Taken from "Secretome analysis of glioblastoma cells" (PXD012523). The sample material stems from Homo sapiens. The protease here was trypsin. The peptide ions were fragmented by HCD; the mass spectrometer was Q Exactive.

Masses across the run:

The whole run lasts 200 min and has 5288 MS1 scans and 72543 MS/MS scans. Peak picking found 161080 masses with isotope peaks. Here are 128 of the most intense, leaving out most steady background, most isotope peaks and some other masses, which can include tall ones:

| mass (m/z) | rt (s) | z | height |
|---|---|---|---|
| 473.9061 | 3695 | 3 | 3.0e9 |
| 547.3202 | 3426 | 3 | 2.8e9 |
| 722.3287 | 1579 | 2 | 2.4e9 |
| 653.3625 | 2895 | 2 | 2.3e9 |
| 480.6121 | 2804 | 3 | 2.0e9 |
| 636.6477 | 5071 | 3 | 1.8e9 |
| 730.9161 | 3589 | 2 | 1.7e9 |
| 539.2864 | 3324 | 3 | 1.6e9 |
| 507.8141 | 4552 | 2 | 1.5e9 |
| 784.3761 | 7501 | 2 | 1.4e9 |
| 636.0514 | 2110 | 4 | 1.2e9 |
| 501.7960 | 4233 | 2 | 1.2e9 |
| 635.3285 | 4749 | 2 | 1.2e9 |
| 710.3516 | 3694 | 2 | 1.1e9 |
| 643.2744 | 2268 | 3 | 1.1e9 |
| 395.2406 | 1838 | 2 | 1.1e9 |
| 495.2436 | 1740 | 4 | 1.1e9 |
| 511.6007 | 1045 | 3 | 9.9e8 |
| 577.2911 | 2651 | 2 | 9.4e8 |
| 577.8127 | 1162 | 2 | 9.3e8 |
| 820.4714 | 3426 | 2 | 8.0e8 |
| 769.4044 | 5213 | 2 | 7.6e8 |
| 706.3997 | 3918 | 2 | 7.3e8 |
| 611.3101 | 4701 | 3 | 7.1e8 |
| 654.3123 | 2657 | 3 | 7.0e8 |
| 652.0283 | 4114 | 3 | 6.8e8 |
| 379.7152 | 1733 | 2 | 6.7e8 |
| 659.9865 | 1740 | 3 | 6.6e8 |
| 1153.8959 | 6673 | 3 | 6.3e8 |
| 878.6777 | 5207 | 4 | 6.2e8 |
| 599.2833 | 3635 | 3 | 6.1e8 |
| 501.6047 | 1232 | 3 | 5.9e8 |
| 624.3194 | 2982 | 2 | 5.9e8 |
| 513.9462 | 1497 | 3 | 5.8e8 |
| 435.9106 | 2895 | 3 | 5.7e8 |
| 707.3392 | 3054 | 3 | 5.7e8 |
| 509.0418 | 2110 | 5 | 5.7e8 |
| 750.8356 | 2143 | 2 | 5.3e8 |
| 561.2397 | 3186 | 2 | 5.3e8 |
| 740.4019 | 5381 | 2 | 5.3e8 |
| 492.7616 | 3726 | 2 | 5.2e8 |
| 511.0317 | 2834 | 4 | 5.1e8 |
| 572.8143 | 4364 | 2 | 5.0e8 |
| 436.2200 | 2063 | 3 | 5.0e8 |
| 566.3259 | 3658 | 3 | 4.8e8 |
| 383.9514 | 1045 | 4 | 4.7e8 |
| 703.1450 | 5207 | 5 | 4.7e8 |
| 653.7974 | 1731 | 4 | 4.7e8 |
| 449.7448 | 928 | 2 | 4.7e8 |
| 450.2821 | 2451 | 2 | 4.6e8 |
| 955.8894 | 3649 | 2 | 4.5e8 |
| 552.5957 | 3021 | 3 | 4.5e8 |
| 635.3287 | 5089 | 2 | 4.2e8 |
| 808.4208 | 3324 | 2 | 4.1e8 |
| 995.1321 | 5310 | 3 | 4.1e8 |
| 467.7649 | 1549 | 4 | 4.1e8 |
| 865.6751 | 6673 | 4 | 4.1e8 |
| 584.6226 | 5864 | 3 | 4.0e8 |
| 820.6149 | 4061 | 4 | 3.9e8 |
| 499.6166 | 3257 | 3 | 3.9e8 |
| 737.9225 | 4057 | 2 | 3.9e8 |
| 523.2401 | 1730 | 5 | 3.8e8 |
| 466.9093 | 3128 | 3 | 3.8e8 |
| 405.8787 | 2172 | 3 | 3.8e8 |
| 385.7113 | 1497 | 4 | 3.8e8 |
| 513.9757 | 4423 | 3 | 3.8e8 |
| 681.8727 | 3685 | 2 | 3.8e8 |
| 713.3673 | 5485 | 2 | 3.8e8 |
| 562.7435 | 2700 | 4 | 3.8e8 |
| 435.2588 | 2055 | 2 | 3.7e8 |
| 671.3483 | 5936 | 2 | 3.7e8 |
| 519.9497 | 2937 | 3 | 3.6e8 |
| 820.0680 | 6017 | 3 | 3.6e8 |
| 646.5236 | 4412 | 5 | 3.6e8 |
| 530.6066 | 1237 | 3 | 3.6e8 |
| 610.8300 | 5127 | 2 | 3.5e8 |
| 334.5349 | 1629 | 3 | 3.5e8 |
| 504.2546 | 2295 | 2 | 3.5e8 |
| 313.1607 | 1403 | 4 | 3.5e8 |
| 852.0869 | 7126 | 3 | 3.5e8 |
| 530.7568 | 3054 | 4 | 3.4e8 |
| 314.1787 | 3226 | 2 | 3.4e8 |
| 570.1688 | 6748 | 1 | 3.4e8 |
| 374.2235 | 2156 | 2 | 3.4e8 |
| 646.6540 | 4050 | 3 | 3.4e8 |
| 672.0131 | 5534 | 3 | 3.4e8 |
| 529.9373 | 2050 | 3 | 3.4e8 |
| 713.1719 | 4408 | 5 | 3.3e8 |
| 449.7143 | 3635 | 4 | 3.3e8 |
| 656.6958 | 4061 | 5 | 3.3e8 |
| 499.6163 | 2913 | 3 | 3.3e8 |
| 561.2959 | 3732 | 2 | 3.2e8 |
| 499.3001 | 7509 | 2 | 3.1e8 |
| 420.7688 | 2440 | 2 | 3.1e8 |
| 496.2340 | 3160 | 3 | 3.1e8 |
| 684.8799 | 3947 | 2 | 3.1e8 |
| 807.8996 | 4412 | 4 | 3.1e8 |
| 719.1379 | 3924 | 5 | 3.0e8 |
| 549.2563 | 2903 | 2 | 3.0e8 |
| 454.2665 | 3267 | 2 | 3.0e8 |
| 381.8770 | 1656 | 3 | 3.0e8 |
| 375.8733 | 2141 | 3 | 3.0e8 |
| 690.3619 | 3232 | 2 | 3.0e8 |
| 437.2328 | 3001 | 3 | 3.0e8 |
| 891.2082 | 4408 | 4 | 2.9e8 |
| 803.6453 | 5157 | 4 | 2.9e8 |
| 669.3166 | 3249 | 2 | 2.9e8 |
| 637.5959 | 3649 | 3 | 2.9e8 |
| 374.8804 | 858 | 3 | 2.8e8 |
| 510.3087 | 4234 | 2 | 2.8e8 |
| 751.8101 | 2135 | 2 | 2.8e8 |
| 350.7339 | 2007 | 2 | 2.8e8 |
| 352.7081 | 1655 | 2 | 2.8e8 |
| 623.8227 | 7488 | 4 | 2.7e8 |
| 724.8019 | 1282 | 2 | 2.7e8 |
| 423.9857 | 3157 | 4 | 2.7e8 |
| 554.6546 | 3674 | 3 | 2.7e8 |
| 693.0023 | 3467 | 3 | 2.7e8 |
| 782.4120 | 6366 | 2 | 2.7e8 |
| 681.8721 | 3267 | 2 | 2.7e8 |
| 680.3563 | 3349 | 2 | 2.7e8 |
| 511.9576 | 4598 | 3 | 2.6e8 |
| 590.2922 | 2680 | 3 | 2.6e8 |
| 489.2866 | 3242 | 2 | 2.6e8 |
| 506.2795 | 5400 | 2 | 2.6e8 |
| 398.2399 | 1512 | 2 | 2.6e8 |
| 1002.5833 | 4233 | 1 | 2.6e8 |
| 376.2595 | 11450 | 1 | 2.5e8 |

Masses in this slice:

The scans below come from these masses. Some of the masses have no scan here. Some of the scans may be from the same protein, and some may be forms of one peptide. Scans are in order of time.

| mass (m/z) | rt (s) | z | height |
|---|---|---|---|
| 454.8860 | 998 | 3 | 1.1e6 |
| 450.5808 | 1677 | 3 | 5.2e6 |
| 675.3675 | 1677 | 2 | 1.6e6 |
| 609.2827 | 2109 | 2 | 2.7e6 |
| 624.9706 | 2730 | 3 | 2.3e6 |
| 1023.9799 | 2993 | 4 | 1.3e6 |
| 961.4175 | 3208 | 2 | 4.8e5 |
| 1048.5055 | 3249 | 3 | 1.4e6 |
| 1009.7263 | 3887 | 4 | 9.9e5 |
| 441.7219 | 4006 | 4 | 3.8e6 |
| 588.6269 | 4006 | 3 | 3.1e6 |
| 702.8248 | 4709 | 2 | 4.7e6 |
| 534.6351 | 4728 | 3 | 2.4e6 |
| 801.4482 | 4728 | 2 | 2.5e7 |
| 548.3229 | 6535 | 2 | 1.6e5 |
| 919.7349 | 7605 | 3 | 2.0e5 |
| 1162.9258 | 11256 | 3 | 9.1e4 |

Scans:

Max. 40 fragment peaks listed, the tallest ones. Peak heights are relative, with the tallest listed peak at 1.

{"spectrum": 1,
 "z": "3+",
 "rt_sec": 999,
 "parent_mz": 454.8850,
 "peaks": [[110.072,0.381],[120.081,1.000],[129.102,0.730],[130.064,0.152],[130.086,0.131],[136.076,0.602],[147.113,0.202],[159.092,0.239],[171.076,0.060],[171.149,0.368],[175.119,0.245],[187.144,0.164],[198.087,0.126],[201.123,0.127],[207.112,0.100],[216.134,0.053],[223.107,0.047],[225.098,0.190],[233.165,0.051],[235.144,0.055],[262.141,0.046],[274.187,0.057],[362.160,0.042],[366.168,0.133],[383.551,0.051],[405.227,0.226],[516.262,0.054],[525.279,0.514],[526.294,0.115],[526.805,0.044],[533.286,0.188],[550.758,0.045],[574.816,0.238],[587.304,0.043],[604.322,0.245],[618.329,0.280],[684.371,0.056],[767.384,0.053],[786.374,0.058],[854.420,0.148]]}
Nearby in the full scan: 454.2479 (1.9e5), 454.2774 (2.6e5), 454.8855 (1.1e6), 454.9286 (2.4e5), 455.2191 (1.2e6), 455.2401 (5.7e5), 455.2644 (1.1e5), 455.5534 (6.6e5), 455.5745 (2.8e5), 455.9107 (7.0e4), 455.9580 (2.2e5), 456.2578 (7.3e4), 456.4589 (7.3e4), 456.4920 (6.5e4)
Assigned peaks: 175.12 y1 | 274.19 y2 | 405.23 y3 | 533.29 y4 | 604.32 y5 | 767.38 y6 | 854.42 y7 | 516.26 y4-NH3 | 207.11 a2 | 225.10 SH internal | 110.07 imm. H | 120.08 imm. F | 136.08 imm. Y
Peptide call: FSHHSYAQMVR
Estimated probability: 99%
From: Carboxypeptidase Z (CPZ, Q66K79)

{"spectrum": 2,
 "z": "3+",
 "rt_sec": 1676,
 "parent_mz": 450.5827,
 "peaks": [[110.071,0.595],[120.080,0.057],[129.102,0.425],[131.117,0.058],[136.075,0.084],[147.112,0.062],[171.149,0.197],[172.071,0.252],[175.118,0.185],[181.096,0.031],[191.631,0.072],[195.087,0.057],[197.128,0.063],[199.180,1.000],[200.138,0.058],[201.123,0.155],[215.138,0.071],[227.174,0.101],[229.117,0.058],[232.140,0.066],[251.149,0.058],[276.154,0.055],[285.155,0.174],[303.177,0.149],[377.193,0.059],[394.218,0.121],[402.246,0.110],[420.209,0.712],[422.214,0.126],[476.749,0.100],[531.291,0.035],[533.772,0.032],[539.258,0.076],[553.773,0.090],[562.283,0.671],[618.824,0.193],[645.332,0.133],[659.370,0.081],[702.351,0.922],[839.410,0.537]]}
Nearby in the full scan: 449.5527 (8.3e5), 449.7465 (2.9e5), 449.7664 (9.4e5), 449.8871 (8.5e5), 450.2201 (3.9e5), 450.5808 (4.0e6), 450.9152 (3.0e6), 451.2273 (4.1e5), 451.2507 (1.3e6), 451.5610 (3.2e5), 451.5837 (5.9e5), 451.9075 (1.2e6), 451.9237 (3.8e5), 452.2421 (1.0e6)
Assigned peaks: 175.12 y1 | 232.14 y2 | 303.18 y3 | 402.25 y4 | 531.29 y5 | 645.33 y6 | 702.35 y7 | 839.41 y8 | 420.21 y8++ | 476.75 y9++ | 533.77 y10++ | 562.28 y11++ | 618.82 y12++ | 227.17 b2 | 553.77 y11-NH3++ | 199.18 a2 | 172.07 GN internal | 195.09 HG internal | 201.12 EV-CO internal | 229.12 EV internal | 251.15 IH internal | 285.16 IGN internal | 422.21 GNIH internal | 110.07 imm. H
Peptide call: LIGNIHGNEVAGR
Estimated probability: 99%
From: Carboxypeptidase Z (CPZ, Q66K79)

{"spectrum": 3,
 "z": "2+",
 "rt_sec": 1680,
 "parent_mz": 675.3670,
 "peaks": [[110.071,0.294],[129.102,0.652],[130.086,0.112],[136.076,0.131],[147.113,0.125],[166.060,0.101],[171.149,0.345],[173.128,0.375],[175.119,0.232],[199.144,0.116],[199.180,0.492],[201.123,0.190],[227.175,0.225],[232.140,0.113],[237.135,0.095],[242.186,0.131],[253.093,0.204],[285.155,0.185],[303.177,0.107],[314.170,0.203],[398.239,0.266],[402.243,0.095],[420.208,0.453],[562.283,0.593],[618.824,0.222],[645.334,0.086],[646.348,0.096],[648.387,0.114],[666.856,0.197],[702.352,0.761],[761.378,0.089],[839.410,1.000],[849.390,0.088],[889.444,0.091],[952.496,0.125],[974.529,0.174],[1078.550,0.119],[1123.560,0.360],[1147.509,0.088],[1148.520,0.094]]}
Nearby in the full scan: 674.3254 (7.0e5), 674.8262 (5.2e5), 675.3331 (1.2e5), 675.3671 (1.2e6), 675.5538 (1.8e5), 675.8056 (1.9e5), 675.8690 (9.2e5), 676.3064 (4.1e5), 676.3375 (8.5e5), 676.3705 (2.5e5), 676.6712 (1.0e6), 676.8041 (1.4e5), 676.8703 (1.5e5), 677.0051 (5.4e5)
Same neutral mass as scan 2, at another charge and at about the same time. Recurring here: that scan's y3, y4, y6, y7, y8, y8++, y11++ and y12++.
Assigned peaks: 175.12 y1 | 232.14 y2 | 303.18 y3 | 402.24 y4 | 645.33 y6 | 702.35 y7 | 839.41 y8 | 420.21 y8++ | 952.50 y9 | 1123.56 y11 | 562.28 y11++ | 618.82 y12++ | 227.18 b2 | 398.24 b4 | 648.39 b6 | 199.18 a2 | 666.86 p-NH3++ | 285.16 IGN internal | 110.07 imm. H
Peptide call: LIGNIHGNEVAGR
Estimated probability: 99%
From: Carboxypeptidase Z (CPZ, Q66K79)

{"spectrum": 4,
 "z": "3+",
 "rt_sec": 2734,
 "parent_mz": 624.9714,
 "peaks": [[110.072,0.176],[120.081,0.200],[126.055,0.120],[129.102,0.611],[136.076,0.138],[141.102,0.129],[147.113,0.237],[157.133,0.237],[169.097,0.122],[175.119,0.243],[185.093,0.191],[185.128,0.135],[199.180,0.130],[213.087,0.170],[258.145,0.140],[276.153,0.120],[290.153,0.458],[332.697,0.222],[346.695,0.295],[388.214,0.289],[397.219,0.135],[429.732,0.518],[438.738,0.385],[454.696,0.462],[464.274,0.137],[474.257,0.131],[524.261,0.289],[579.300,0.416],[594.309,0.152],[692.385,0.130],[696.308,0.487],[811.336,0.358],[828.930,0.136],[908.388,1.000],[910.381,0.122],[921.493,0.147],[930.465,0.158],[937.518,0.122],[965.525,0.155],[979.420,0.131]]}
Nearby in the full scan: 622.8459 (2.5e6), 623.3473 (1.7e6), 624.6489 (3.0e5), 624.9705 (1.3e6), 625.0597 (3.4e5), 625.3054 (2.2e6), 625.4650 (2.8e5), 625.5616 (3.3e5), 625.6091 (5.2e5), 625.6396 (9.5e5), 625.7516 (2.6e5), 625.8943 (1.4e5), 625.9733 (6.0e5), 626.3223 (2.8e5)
Assigned peaks: 175.12 y1 | 524.26 y3 | 696.31 y5 | 811.34 y6 | 908.39 y7 | 454.70 y7++ | 979.42 y8 | 464.27 b4 | 579.30 b5 | 290.15 b5++ | 692.39 b6 | 346.70 b6++ | 397.22 b7++ | 965.53 b9 | 388.21 b7-H2O++ | 438.74 b8-H2O++ | 474.26 b9-H2O++ | 937.52 a9 | 141.10 AP-CO internal | 169.10 AP internal | 185.09 PD-CO internal | 213.09 PD internal | 110.07 imm. H | 136.08 imm. Y
Peptide call: GIRHDITTAPDGDYWR
Estimated probability: 99%
From: Carboxypeptidase Z (CPZ, Q66K79)

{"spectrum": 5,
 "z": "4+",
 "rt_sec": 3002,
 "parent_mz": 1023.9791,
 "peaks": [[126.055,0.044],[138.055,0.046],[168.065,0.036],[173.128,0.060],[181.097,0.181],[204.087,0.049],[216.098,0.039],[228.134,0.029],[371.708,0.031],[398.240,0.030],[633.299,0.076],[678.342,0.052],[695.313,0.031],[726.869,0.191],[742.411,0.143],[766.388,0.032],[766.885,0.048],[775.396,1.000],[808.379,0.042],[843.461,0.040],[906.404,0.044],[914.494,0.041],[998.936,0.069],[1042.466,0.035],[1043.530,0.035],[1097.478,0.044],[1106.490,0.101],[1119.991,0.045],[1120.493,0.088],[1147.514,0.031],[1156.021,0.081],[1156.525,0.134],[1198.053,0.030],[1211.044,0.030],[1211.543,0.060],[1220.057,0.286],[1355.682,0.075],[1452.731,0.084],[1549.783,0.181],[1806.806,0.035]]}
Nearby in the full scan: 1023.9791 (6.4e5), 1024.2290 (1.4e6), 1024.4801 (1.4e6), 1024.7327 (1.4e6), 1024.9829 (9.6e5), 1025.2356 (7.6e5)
Assigned peaks: 742.41 y6 | 371.71 y6++ | 843.46 y7 | 914.49 y8 | 1043.53 y9 | 1355.68 y12 | 678.34 y12++ | 1452.73 y13 | 726.87 y13++ | 1549.78 y14 | 775.40 y14++ | 766.39 y14-H2O++ | 766.89 y14-NH3++ | 216.10 SQ internal | 228.13 QV internal
Peptide call: (+57.02)-SLPMDHPDSSQHGPPFEGQSQVQPPPSQEATPLQQEK
Estimated probability: 20%
Close rivals: SLPMDH(+57.02)PDSSQHGPPFEGQSQVQPPPSQEATPLQQEK, probability 5%; SLPMDHPDSSQH(+57.02)GPPFEGQSQVQPPPSQEATPLQQEK, probability 5%
From: Extracellular matrix protein 1 (ECM1, Q16610), if the peptide is right

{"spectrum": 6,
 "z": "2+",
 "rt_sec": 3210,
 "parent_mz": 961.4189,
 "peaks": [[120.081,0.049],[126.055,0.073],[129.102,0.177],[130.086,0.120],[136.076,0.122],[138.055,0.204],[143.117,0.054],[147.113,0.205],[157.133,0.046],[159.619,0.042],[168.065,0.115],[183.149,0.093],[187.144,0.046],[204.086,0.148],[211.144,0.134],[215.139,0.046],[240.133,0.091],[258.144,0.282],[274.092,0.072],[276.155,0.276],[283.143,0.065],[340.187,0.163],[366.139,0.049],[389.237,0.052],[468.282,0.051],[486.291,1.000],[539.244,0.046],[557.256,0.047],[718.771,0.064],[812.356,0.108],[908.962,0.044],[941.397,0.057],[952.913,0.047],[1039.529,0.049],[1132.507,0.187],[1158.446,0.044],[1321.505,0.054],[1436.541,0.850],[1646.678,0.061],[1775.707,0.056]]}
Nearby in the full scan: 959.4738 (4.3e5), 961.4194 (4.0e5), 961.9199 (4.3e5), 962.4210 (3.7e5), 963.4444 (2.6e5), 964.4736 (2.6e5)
Assigned peaks: 147.11 y1 | 276.16 y2 | 389.24 y3 | 486.29 y4 | 812.36 b6 | 941.40 b7 | 1158.45 b9 | 1321.51 b10 | 1436.54 b11 | 718.77 b11++ | 1646.68 b13 | 1775.71 b14 | 129.10 y1-H2O | 130.09 y1-NH3 | 258.14 y2-H2O | 468.28 y4-H2O | 283.14 a2 | 183.15 PL-CO internal | 211.14 PL internal | 340.19 PLE internal | 120.08 imm. F | 136.08 imm. Y
Peptide call: YFTREDEGC(+57.02)YDPLEK
Estimated probability: 99%
From: Carboxypeptidase Z (CPZ, Q66K79)

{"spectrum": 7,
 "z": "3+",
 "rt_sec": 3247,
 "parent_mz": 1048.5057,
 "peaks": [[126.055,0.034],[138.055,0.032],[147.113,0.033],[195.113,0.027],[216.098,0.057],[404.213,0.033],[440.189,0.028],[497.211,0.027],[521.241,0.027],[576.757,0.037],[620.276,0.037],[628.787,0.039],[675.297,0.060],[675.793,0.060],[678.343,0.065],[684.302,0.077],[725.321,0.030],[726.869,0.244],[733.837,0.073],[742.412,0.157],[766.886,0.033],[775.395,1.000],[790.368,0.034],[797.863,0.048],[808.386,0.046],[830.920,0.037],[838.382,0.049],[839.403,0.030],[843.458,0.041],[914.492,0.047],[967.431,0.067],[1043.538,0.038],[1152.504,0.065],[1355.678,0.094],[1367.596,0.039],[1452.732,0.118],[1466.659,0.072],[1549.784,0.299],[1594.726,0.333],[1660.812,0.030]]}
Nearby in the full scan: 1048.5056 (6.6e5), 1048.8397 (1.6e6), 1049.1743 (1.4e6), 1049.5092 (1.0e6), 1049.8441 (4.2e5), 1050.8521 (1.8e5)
Assigned peaks: 147.11 y1 | 404.21 y3 | 742.41 y6 | 843.46 y7 | 914.49 y8 | 1043.54 y9 | 1355.68 y12 | 678.34 y12++ | 1452.73 y13 | 726.87 y13++ | 1549.78 y14 | 775.40 y14++ | 440.19 b4 | 497.21 b5 | 838.38 b8 | 967.43 b9 | 1152.50 b11 | 576.76 b11++ | 620.28 b12++ | 1367.60 b13 | 684.30 b13++ | 1466.66 b14 | 733.84 b14++ | 1594.73 b15 | 797.86 b15++ | 766.89 y14-NH3++ | 1660.81 y15-NH3 | 830.92 y15-NH3++ | 675.30 b13-H2O++ | 675.79 b13-NH3++ | 725.32 b14-NH3++ | 195.11 PP internal | 216.10 SQ internal
Peptide call: SSQHGPPFEGQSQVQPPPSQEATPLQQEK
Estimated probability: 99%
From: Extracellular matrix protein 1 (ECM1, Q16610)

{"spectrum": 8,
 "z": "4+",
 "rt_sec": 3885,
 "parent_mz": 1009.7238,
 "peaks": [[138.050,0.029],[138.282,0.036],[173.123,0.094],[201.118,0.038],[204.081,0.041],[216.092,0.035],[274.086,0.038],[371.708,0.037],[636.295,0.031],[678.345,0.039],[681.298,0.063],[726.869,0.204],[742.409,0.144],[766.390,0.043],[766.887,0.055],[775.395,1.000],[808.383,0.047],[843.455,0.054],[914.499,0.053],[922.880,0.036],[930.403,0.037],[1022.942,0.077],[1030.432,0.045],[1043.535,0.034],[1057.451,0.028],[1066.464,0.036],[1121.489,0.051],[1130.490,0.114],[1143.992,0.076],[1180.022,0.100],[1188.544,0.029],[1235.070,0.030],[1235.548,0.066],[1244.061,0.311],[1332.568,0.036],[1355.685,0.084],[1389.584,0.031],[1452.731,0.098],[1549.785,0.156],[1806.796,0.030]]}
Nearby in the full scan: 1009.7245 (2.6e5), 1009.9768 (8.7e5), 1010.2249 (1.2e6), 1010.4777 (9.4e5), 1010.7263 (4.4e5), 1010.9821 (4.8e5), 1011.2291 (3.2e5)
Against scan 7, the neutral mass is about 892.37 Da heavier. Recurring here: scan 7's y8, y9, y12, y12++, y13, y13++, y14 and y14++. Shifted by that mass, divided by the ion's charge: that scan's b4 to 1332.57 (b12 here), b5 to 1389.58 (b13 here), b11++ to 1022.94 (b19++ here), b12++ to 1066.46 (b20++ here), b13++ to 1130.49 (b21++ here).
Assigned peaks: 742.41 y6 | 371.71 y6++ | 843.46 y7 | 914.50 y8 | 1043.54 y9 | 1355.69 y12 | 678.35 y12++ | 1452.73 y13 | 726.87 y13++ | 1549.79 y14 | 775.40 y14++ | 681.30 b6 | 1332.57 b12 | 1389.58 b13 | 930.40 b17++ | 1022.94 b19++ | 1066.46 b20++ | 1130.49 b21++ | 1180.02 b22++ | 1244.06 b23++ | 766.39 y14-H2O++ | 766.89 y14-NH3++ | 1057.45 b20-H2O++ | 1121.49 b21-H2O++ | 1235.55 b23-NH3++ | 636.30 PPPSQE internal
Peptide call: SLPMDHPDSSQHGPPFEGQSQVQPPPSQEATPLQQEK
Estimated probability: 90%
From: Extracellular matrix protein 1 (ECM1, Q16610)

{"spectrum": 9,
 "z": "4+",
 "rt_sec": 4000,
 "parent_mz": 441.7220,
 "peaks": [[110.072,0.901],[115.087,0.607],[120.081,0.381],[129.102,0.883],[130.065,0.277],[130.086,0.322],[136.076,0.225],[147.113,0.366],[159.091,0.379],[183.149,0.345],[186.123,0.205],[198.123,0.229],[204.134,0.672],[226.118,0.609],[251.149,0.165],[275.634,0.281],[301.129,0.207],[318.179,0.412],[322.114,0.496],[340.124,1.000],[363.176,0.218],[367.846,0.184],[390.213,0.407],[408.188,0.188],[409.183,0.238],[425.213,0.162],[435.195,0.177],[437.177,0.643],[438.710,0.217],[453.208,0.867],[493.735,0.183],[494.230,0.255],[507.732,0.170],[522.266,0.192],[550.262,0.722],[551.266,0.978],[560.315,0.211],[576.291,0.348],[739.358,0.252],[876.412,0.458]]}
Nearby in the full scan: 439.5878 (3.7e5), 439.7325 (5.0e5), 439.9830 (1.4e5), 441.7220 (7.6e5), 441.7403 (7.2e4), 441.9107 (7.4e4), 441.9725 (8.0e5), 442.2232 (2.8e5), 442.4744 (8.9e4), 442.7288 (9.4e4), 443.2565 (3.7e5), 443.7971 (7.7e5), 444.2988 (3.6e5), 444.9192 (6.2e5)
Assigned peaks: 147.11 y1 | 204.13 y2 | 390.21 y3 | 576.29 y4 | 739.36 y5 | 876.41 y6 | 438.71 y6++ | 551.27 y8++ | 367.85 y8+++ | 340.12 b3 | 453.21 b4 | 550.26 b5 | 275.63 b5++ | 129.10 y1-H2O | 130.09 y1-NH3 | 186.12 y2-H2O | 494.23 y7-NH3++ | 322.11 b3-H2O | 435.20 b4-H2O | 425.21 a4 | 522.27 a5 | 198.12 PQ-CO internal | 226.12 PQ internal | 251.15 HI internal | 301.13 HY internal | 363.18 PQH internal | 110.07 imm. H | 136.08 imm. Y | 159.09 imm. W
Peptide call: SDHIPIPQHYWWGK
Estimated probability: 99%
From: Carboxypeptidase Z (CPZ, Q66K79)

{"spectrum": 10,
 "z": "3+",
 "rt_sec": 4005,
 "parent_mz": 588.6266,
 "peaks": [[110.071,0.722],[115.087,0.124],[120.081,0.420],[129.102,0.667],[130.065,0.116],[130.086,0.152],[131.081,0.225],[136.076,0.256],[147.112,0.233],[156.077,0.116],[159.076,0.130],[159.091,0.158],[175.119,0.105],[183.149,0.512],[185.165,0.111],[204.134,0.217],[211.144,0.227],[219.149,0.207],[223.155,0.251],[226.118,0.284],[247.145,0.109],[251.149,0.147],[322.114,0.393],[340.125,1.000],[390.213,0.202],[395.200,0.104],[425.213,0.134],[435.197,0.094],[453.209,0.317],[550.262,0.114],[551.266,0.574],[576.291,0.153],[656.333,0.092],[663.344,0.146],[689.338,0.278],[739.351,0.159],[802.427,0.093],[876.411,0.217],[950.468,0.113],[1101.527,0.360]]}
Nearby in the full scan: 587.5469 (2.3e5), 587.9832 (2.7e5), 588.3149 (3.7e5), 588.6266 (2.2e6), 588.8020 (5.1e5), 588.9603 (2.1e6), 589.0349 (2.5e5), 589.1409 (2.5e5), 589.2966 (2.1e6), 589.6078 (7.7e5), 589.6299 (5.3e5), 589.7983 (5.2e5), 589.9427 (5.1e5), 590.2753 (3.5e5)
Same neutral mass as scan 9, in a different charge state and at about the same time. The peaks in common include scan 9's b5, y1, y2, y3, y4, y5, y6 and y8++.
Assigned peaks: 147.11 y1 | 204.13 y2 | 390.21 y3 | 576.29 y4 | 739.35 y5 | 876.41 y6 | 1101.53 y8 | 551.27 y8++ | 656.33 y10++ | 340.13 b3 | 453.21 b4 | 550.26 b5 | 663.34 b6 | 129.10 y1-H2O | 130.09 y1-NH3 | 322.11 b3-H2O | 435.20 b4-H2O | 425.21 a4 | 183.15 IP-CO internal | 211.14 IP internal | 223.16 HI-CO internal | 226.12 PQ internal | 251.15 HI internal | 110.07 imm. H | 136.08 imm. Y | 159.09 imm. W
Peptide call: SDHIPIPQHYWWGK
Estimated probability: 99%
From: Carboxypeptidase Z (CPZ, Q66K79)

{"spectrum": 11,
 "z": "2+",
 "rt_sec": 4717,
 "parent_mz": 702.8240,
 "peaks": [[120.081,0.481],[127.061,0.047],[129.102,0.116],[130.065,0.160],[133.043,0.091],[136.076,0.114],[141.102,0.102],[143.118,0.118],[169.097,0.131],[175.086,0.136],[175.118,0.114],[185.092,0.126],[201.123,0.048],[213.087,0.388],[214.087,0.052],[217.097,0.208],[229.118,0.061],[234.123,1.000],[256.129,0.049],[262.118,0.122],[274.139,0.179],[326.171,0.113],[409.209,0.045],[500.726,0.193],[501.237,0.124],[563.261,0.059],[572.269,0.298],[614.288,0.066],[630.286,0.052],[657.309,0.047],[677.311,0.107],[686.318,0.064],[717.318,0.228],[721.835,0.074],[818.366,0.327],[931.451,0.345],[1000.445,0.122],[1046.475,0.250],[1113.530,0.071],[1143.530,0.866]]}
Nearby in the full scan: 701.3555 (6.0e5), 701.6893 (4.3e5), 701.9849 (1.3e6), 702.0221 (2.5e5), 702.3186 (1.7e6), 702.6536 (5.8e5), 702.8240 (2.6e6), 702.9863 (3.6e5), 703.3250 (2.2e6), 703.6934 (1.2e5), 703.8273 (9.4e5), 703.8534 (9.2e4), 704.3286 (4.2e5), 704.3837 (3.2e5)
Assigned peaks: 175.12 y1 | 630.29 y4 | 717.32 y5 | 818.37 y6 | 931.45 y7 | 1046.48 y8 | 1143.53 y9 | 572.27 y9++ | 262.12 b2 | 563.26 y9-H2O++ | 234.12 a2 | 185.09 PD-CO internal | 201.12 DL-CO internal | 213.09 PD internal | 229.12 DL internal | 326.17 PDL internal | 120.08 imm. F | 136.08 imm. Y
Peptide call: NFPDLTSEYYR
Estimated probability: 99%
From: Carboxypeptidase Z (CPZ, Q66K79)

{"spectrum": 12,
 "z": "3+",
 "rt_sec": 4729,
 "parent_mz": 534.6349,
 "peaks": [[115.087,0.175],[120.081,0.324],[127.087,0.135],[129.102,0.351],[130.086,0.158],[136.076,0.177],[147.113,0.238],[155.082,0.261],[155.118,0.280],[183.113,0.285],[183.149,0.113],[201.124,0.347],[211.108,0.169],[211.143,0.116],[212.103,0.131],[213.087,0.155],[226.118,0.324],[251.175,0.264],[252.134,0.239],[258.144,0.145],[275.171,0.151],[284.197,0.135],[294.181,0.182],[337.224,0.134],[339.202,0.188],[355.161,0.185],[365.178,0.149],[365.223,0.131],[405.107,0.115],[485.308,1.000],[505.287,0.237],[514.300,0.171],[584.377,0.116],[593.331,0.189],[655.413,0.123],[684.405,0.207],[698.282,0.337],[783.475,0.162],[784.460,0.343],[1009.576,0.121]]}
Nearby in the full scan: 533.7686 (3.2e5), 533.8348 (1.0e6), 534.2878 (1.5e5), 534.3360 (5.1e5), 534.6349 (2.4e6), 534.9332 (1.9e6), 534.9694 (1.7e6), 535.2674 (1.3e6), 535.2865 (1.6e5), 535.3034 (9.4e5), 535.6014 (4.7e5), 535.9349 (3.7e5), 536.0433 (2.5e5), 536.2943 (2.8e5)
Assigned peaks: 147.11 y1 | 275.17 y2 | 485.31 y4 | 584.38 y5 | 655.41 y6 | 784.46 y7 | 1009.58 y9 | 505.29 y9++ | 593.33 b6 | 129.10 y1-H2O | 130.09 y1-NH3 | 211.11 b2-H2O | 365.18 b4-H2O | 201.12 a2 | 258.14 a3 | 252.13 GPP internal | 339.20 LPQ internal | 355.16 PQE internal
Peptide call: EVGPPLPQEAVPLQK
Estimated probability: 99%
From: Extracellular matrix protein 1 (ECM1, Q16610)

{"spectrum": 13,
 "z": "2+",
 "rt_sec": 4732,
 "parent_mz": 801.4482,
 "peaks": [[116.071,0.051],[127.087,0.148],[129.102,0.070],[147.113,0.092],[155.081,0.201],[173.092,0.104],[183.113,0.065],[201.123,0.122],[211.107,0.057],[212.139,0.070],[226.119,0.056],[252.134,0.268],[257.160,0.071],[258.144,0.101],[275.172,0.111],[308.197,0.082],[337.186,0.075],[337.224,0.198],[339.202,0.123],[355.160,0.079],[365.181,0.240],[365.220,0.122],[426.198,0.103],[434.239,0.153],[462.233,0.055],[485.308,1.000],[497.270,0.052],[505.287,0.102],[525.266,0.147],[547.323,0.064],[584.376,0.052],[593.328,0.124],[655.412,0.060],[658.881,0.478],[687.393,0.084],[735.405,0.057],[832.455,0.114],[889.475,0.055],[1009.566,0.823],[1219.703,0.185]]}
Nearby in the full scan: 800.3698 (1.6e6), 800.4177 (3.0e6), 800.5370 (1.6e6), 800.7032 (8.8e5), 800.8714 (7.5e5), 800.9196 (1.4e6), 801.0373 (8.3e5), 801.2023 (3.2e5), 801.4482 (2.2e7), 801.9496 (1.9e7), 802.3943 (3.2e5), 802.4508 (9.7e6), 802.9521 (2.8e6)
The same neutral mass as scan 12, in a different charge state and at about the same time. Shared peaks include that scan's b6, y1, y2, y4, y5, y6, y9 and y9++.
Assigned peaks: 147.11 y1 | 275.17 y2 | 485.31 y4 | 584.38 y5 | 655.41 y6 | 1009.57 y9 | 505.29 y9++ | 1219.70 y11 | 658.88 y12++ | 687.39 y13++ | 593.33 b6 | 129.10 y1-H2O | 257.16 y2-H2O | 211.11 b2-H2O | 365.18 b4-H2O | 462.23 b5-H2O | 201.12 a2 | 258.14 a3 | 127.09 GP-CO internal | 155.08 GP internal | 226.12 PQ internal | 252.13 GPP internal | 308.20 PPL internal | 339.20 LPQ internal | 355.16 PQE internal | 365.22 GPPL internal | 426.20 PQEA internal | 525.27 PQEAV internal
Peptide call: EVGPPLPQEAVPLQK
Estimated probability: 99%
From: Extracellular matrix protein 1 (ECM1, Q16610)

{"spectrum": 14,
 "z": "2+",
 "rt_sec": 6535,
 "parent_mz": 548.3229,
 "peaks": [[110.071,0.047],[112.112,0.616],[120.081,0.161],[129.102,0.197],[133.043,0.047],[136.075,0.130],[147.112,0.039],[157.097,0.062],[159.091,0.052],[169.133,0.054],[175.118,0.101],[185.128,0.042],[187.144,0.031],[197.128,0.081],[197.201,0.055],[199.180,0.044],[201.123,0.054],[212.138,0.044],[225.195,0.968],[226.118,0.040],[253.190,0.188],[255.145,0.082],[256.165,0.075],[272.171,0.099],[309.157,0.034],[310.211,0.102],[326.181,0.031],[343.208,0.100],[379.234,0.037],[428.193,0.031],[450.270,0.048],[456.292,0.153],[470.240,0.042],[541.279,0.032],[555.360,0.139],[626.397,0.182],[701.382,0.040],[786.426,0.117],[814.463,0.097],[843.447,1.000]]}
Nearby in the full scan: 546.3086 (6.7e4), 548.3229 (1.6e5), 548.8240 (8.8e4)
Assigned peaks: 175.12 y1 | 272.17 y2 | 343.21 y3 | 456.29 y4 | 555.36 y5 | 626.40 y6 | 786.43 y7 | 843.45 y8 | 253.19 b2 | 310.21 b3 | 470.24 b4 | 541.28 b5 | 255.15 y2-NH3 | 326.18 y3-NH3 | 112.11 a1 | 225.20 a2 | 185.13 LA internal | 133.04 imm. C(cam)
Peptide call: (+26.02)-LLGC(+57.02)AVLAPR
Estimated probability: 85%
From: Carboxypeptidase Z (CPZ, Q66K79)

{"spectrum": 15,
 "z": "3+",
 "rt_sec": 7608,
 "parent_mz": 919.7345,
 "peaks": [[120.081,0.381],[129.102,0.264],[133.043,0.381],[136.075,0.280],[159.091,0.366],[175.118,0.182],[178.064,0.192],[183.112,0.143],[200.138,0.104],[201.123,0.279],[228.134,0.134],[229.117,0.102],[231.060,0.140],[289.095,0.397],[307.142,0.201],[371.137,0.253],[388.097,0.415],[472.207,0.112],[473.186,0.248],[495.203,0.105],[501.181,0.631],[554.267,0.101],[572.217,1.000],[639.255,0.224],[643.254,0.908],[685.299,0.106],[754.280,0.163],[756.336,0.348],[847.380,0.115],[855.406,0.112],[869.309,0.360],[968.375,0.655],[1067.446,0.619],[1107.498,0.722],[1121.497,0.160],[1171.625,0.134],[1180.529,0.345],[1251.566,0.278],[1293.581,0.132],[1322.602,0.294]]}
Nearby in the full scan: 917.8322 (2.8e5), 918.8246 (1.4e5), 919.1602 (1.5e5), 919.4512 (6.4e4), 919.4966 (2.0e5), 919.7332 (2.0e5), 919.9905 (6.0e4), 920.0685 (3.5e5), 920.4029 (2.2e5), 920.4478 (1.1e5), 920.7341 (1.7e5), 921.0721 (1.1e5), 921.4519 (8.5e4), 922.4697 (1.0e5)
Assigned peaks: 175.12 y1 | 472.21 y3 | 847.38 y6 | 1107.50 y8 | 1293.58 y9 | 756.34 y11++ | 229.12 b2 | 685.30 b6 | 371.14 b3-H2O | 201.12 a2 | 120.08 imm. F | 133.04 imm. C(cam) | 136.08 imm. Y | 159.09 imm. W
Peptide call: EVC(+57.02)QPAFDAIDM(+15.99)AWPYFLDC(+57.02)HR
Estimated probability: 90%
From: Carboxypeptidase Z (CPZ, Q66K79)

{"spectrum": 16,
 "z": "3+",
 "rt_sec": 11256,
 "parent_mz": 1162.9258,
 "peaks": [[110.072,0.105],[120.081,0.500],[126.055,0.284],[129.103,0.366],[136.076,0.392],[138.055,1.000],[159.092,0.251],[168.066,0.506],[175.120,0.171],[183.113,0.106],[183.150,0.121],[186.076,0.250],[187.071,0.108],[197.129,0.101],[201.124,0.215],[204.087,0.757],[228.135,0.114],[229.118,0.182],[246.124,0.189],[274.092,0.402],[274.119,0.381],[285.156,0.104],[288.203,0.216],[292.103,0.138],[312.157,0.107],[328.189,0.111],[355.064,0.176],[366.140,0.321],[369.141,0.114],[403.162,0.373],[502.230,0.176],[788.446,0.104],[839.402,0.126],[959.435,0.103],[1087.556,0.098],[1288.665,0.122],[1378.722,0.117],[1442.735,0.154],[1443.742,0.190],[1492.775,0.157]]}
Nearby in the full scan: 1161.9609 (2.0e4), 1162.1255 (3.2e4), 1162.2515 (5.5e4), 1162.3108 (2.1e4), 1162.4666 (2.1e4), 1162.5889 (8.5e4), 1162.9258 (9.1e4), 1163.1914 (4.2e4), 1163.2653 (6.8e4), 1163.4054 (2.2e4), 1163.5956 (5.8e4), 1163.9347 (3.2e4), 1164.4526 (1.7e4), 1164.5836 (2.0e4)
Assigned peaks: 175.12 y1 | 288.20 y2 | 959.44 y8 | 1442.74 y25++ | 274.12 b2 | 403.16 b3 | 502.23 b4 | 246.12 a2 | 328.19 EVV internal | 110.07 imm. H | 136.08 imm. Y | 159.09 imm. W
Peptide call: SWEVVEASSEYILLSVLHQLLEGQC(+57.02)NPDLR via the M+2 peak
Estimated probability: 60%
From: Carboxypeptidase Z (CPZ, Q66K79), if the peptide is right

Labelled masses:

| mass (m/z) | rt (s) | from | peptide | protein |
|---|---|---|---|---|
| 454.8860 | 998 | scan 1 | FSHHSYAQMVR | CPZ |
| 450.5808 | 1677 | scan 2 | LIGNIHGNEVAGR | CPZ |
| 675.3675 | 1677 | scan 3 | LIGNIHGNEVAGR | CPZ |
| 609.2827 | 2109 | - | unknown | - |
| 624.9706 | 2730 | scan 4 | GIRHDITTAPDGDYWR | CPZ |
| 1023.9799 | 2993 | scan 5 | (+57.02)-SLPMDHPDSSQHGPPFEGQSQVQPPPSQEATPLQQEK (only a guess) | ECM1, if the peptide is right |
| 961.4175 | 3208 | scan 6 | YFTREDEGC(+57.02)YDPLEK | CPZ |
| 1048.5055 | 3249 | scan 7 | SSQHGPPFEGQSQVQPPPSQEATPLQQEK | ECM1 |
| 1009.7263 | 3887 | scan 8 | SLPMDHPDSSQHGPPFEGQSQVQPPPSQEATPLQQEK | ECM1 |
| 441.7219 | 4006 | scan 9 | SDHIPIPQHYWWGK | CPZ |
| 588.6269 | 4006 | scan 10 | SDHIPIPQHYWWGK | CPZ |
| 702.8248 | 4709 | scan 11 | NFPDLTSEYYR | CPZ |
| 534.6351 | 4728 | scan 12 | EVGPPLPQEAVPLQK | ECM1 |
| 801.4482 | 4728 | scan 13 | EVGPPLPQEAVPLQK | ECM1 |
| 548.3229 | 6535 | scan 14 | (+26.02)-LLGC(+57.02)AVLAPR | CPZ |
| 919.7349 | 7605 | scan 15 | EVC(+57.02)QPAFDAIDM(+15.99)AWPYFLDC(+57.02)HR | CPZ |
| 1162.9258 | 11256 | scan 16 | SWEVVEASSEYILLSVLHQLLEGQC(+57.02)NPDLR via the M+2 peak (uncertain) | CPZ, if the peptide is right |

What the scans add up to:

- Scans 1, 2, 3, 4, 6, 9, 10, 11, 14 and 15: 8 peptides of Carboxypeptidase Z (CPZ, Q66K79). These scans cover residues 99-108, 127-163, 185-195, 243-255, 324-334, 343-356 and 527-542 of its 652 residues. Scan 16 may belong here too.
- Scans 7, 8, 12 and 13: 3 peptides of Extracellular matrix protein 1 (ECM1, Q16610). These scans cover residues 54-90 and 101-115 of its 540 residues. Scan 5 may belong here too.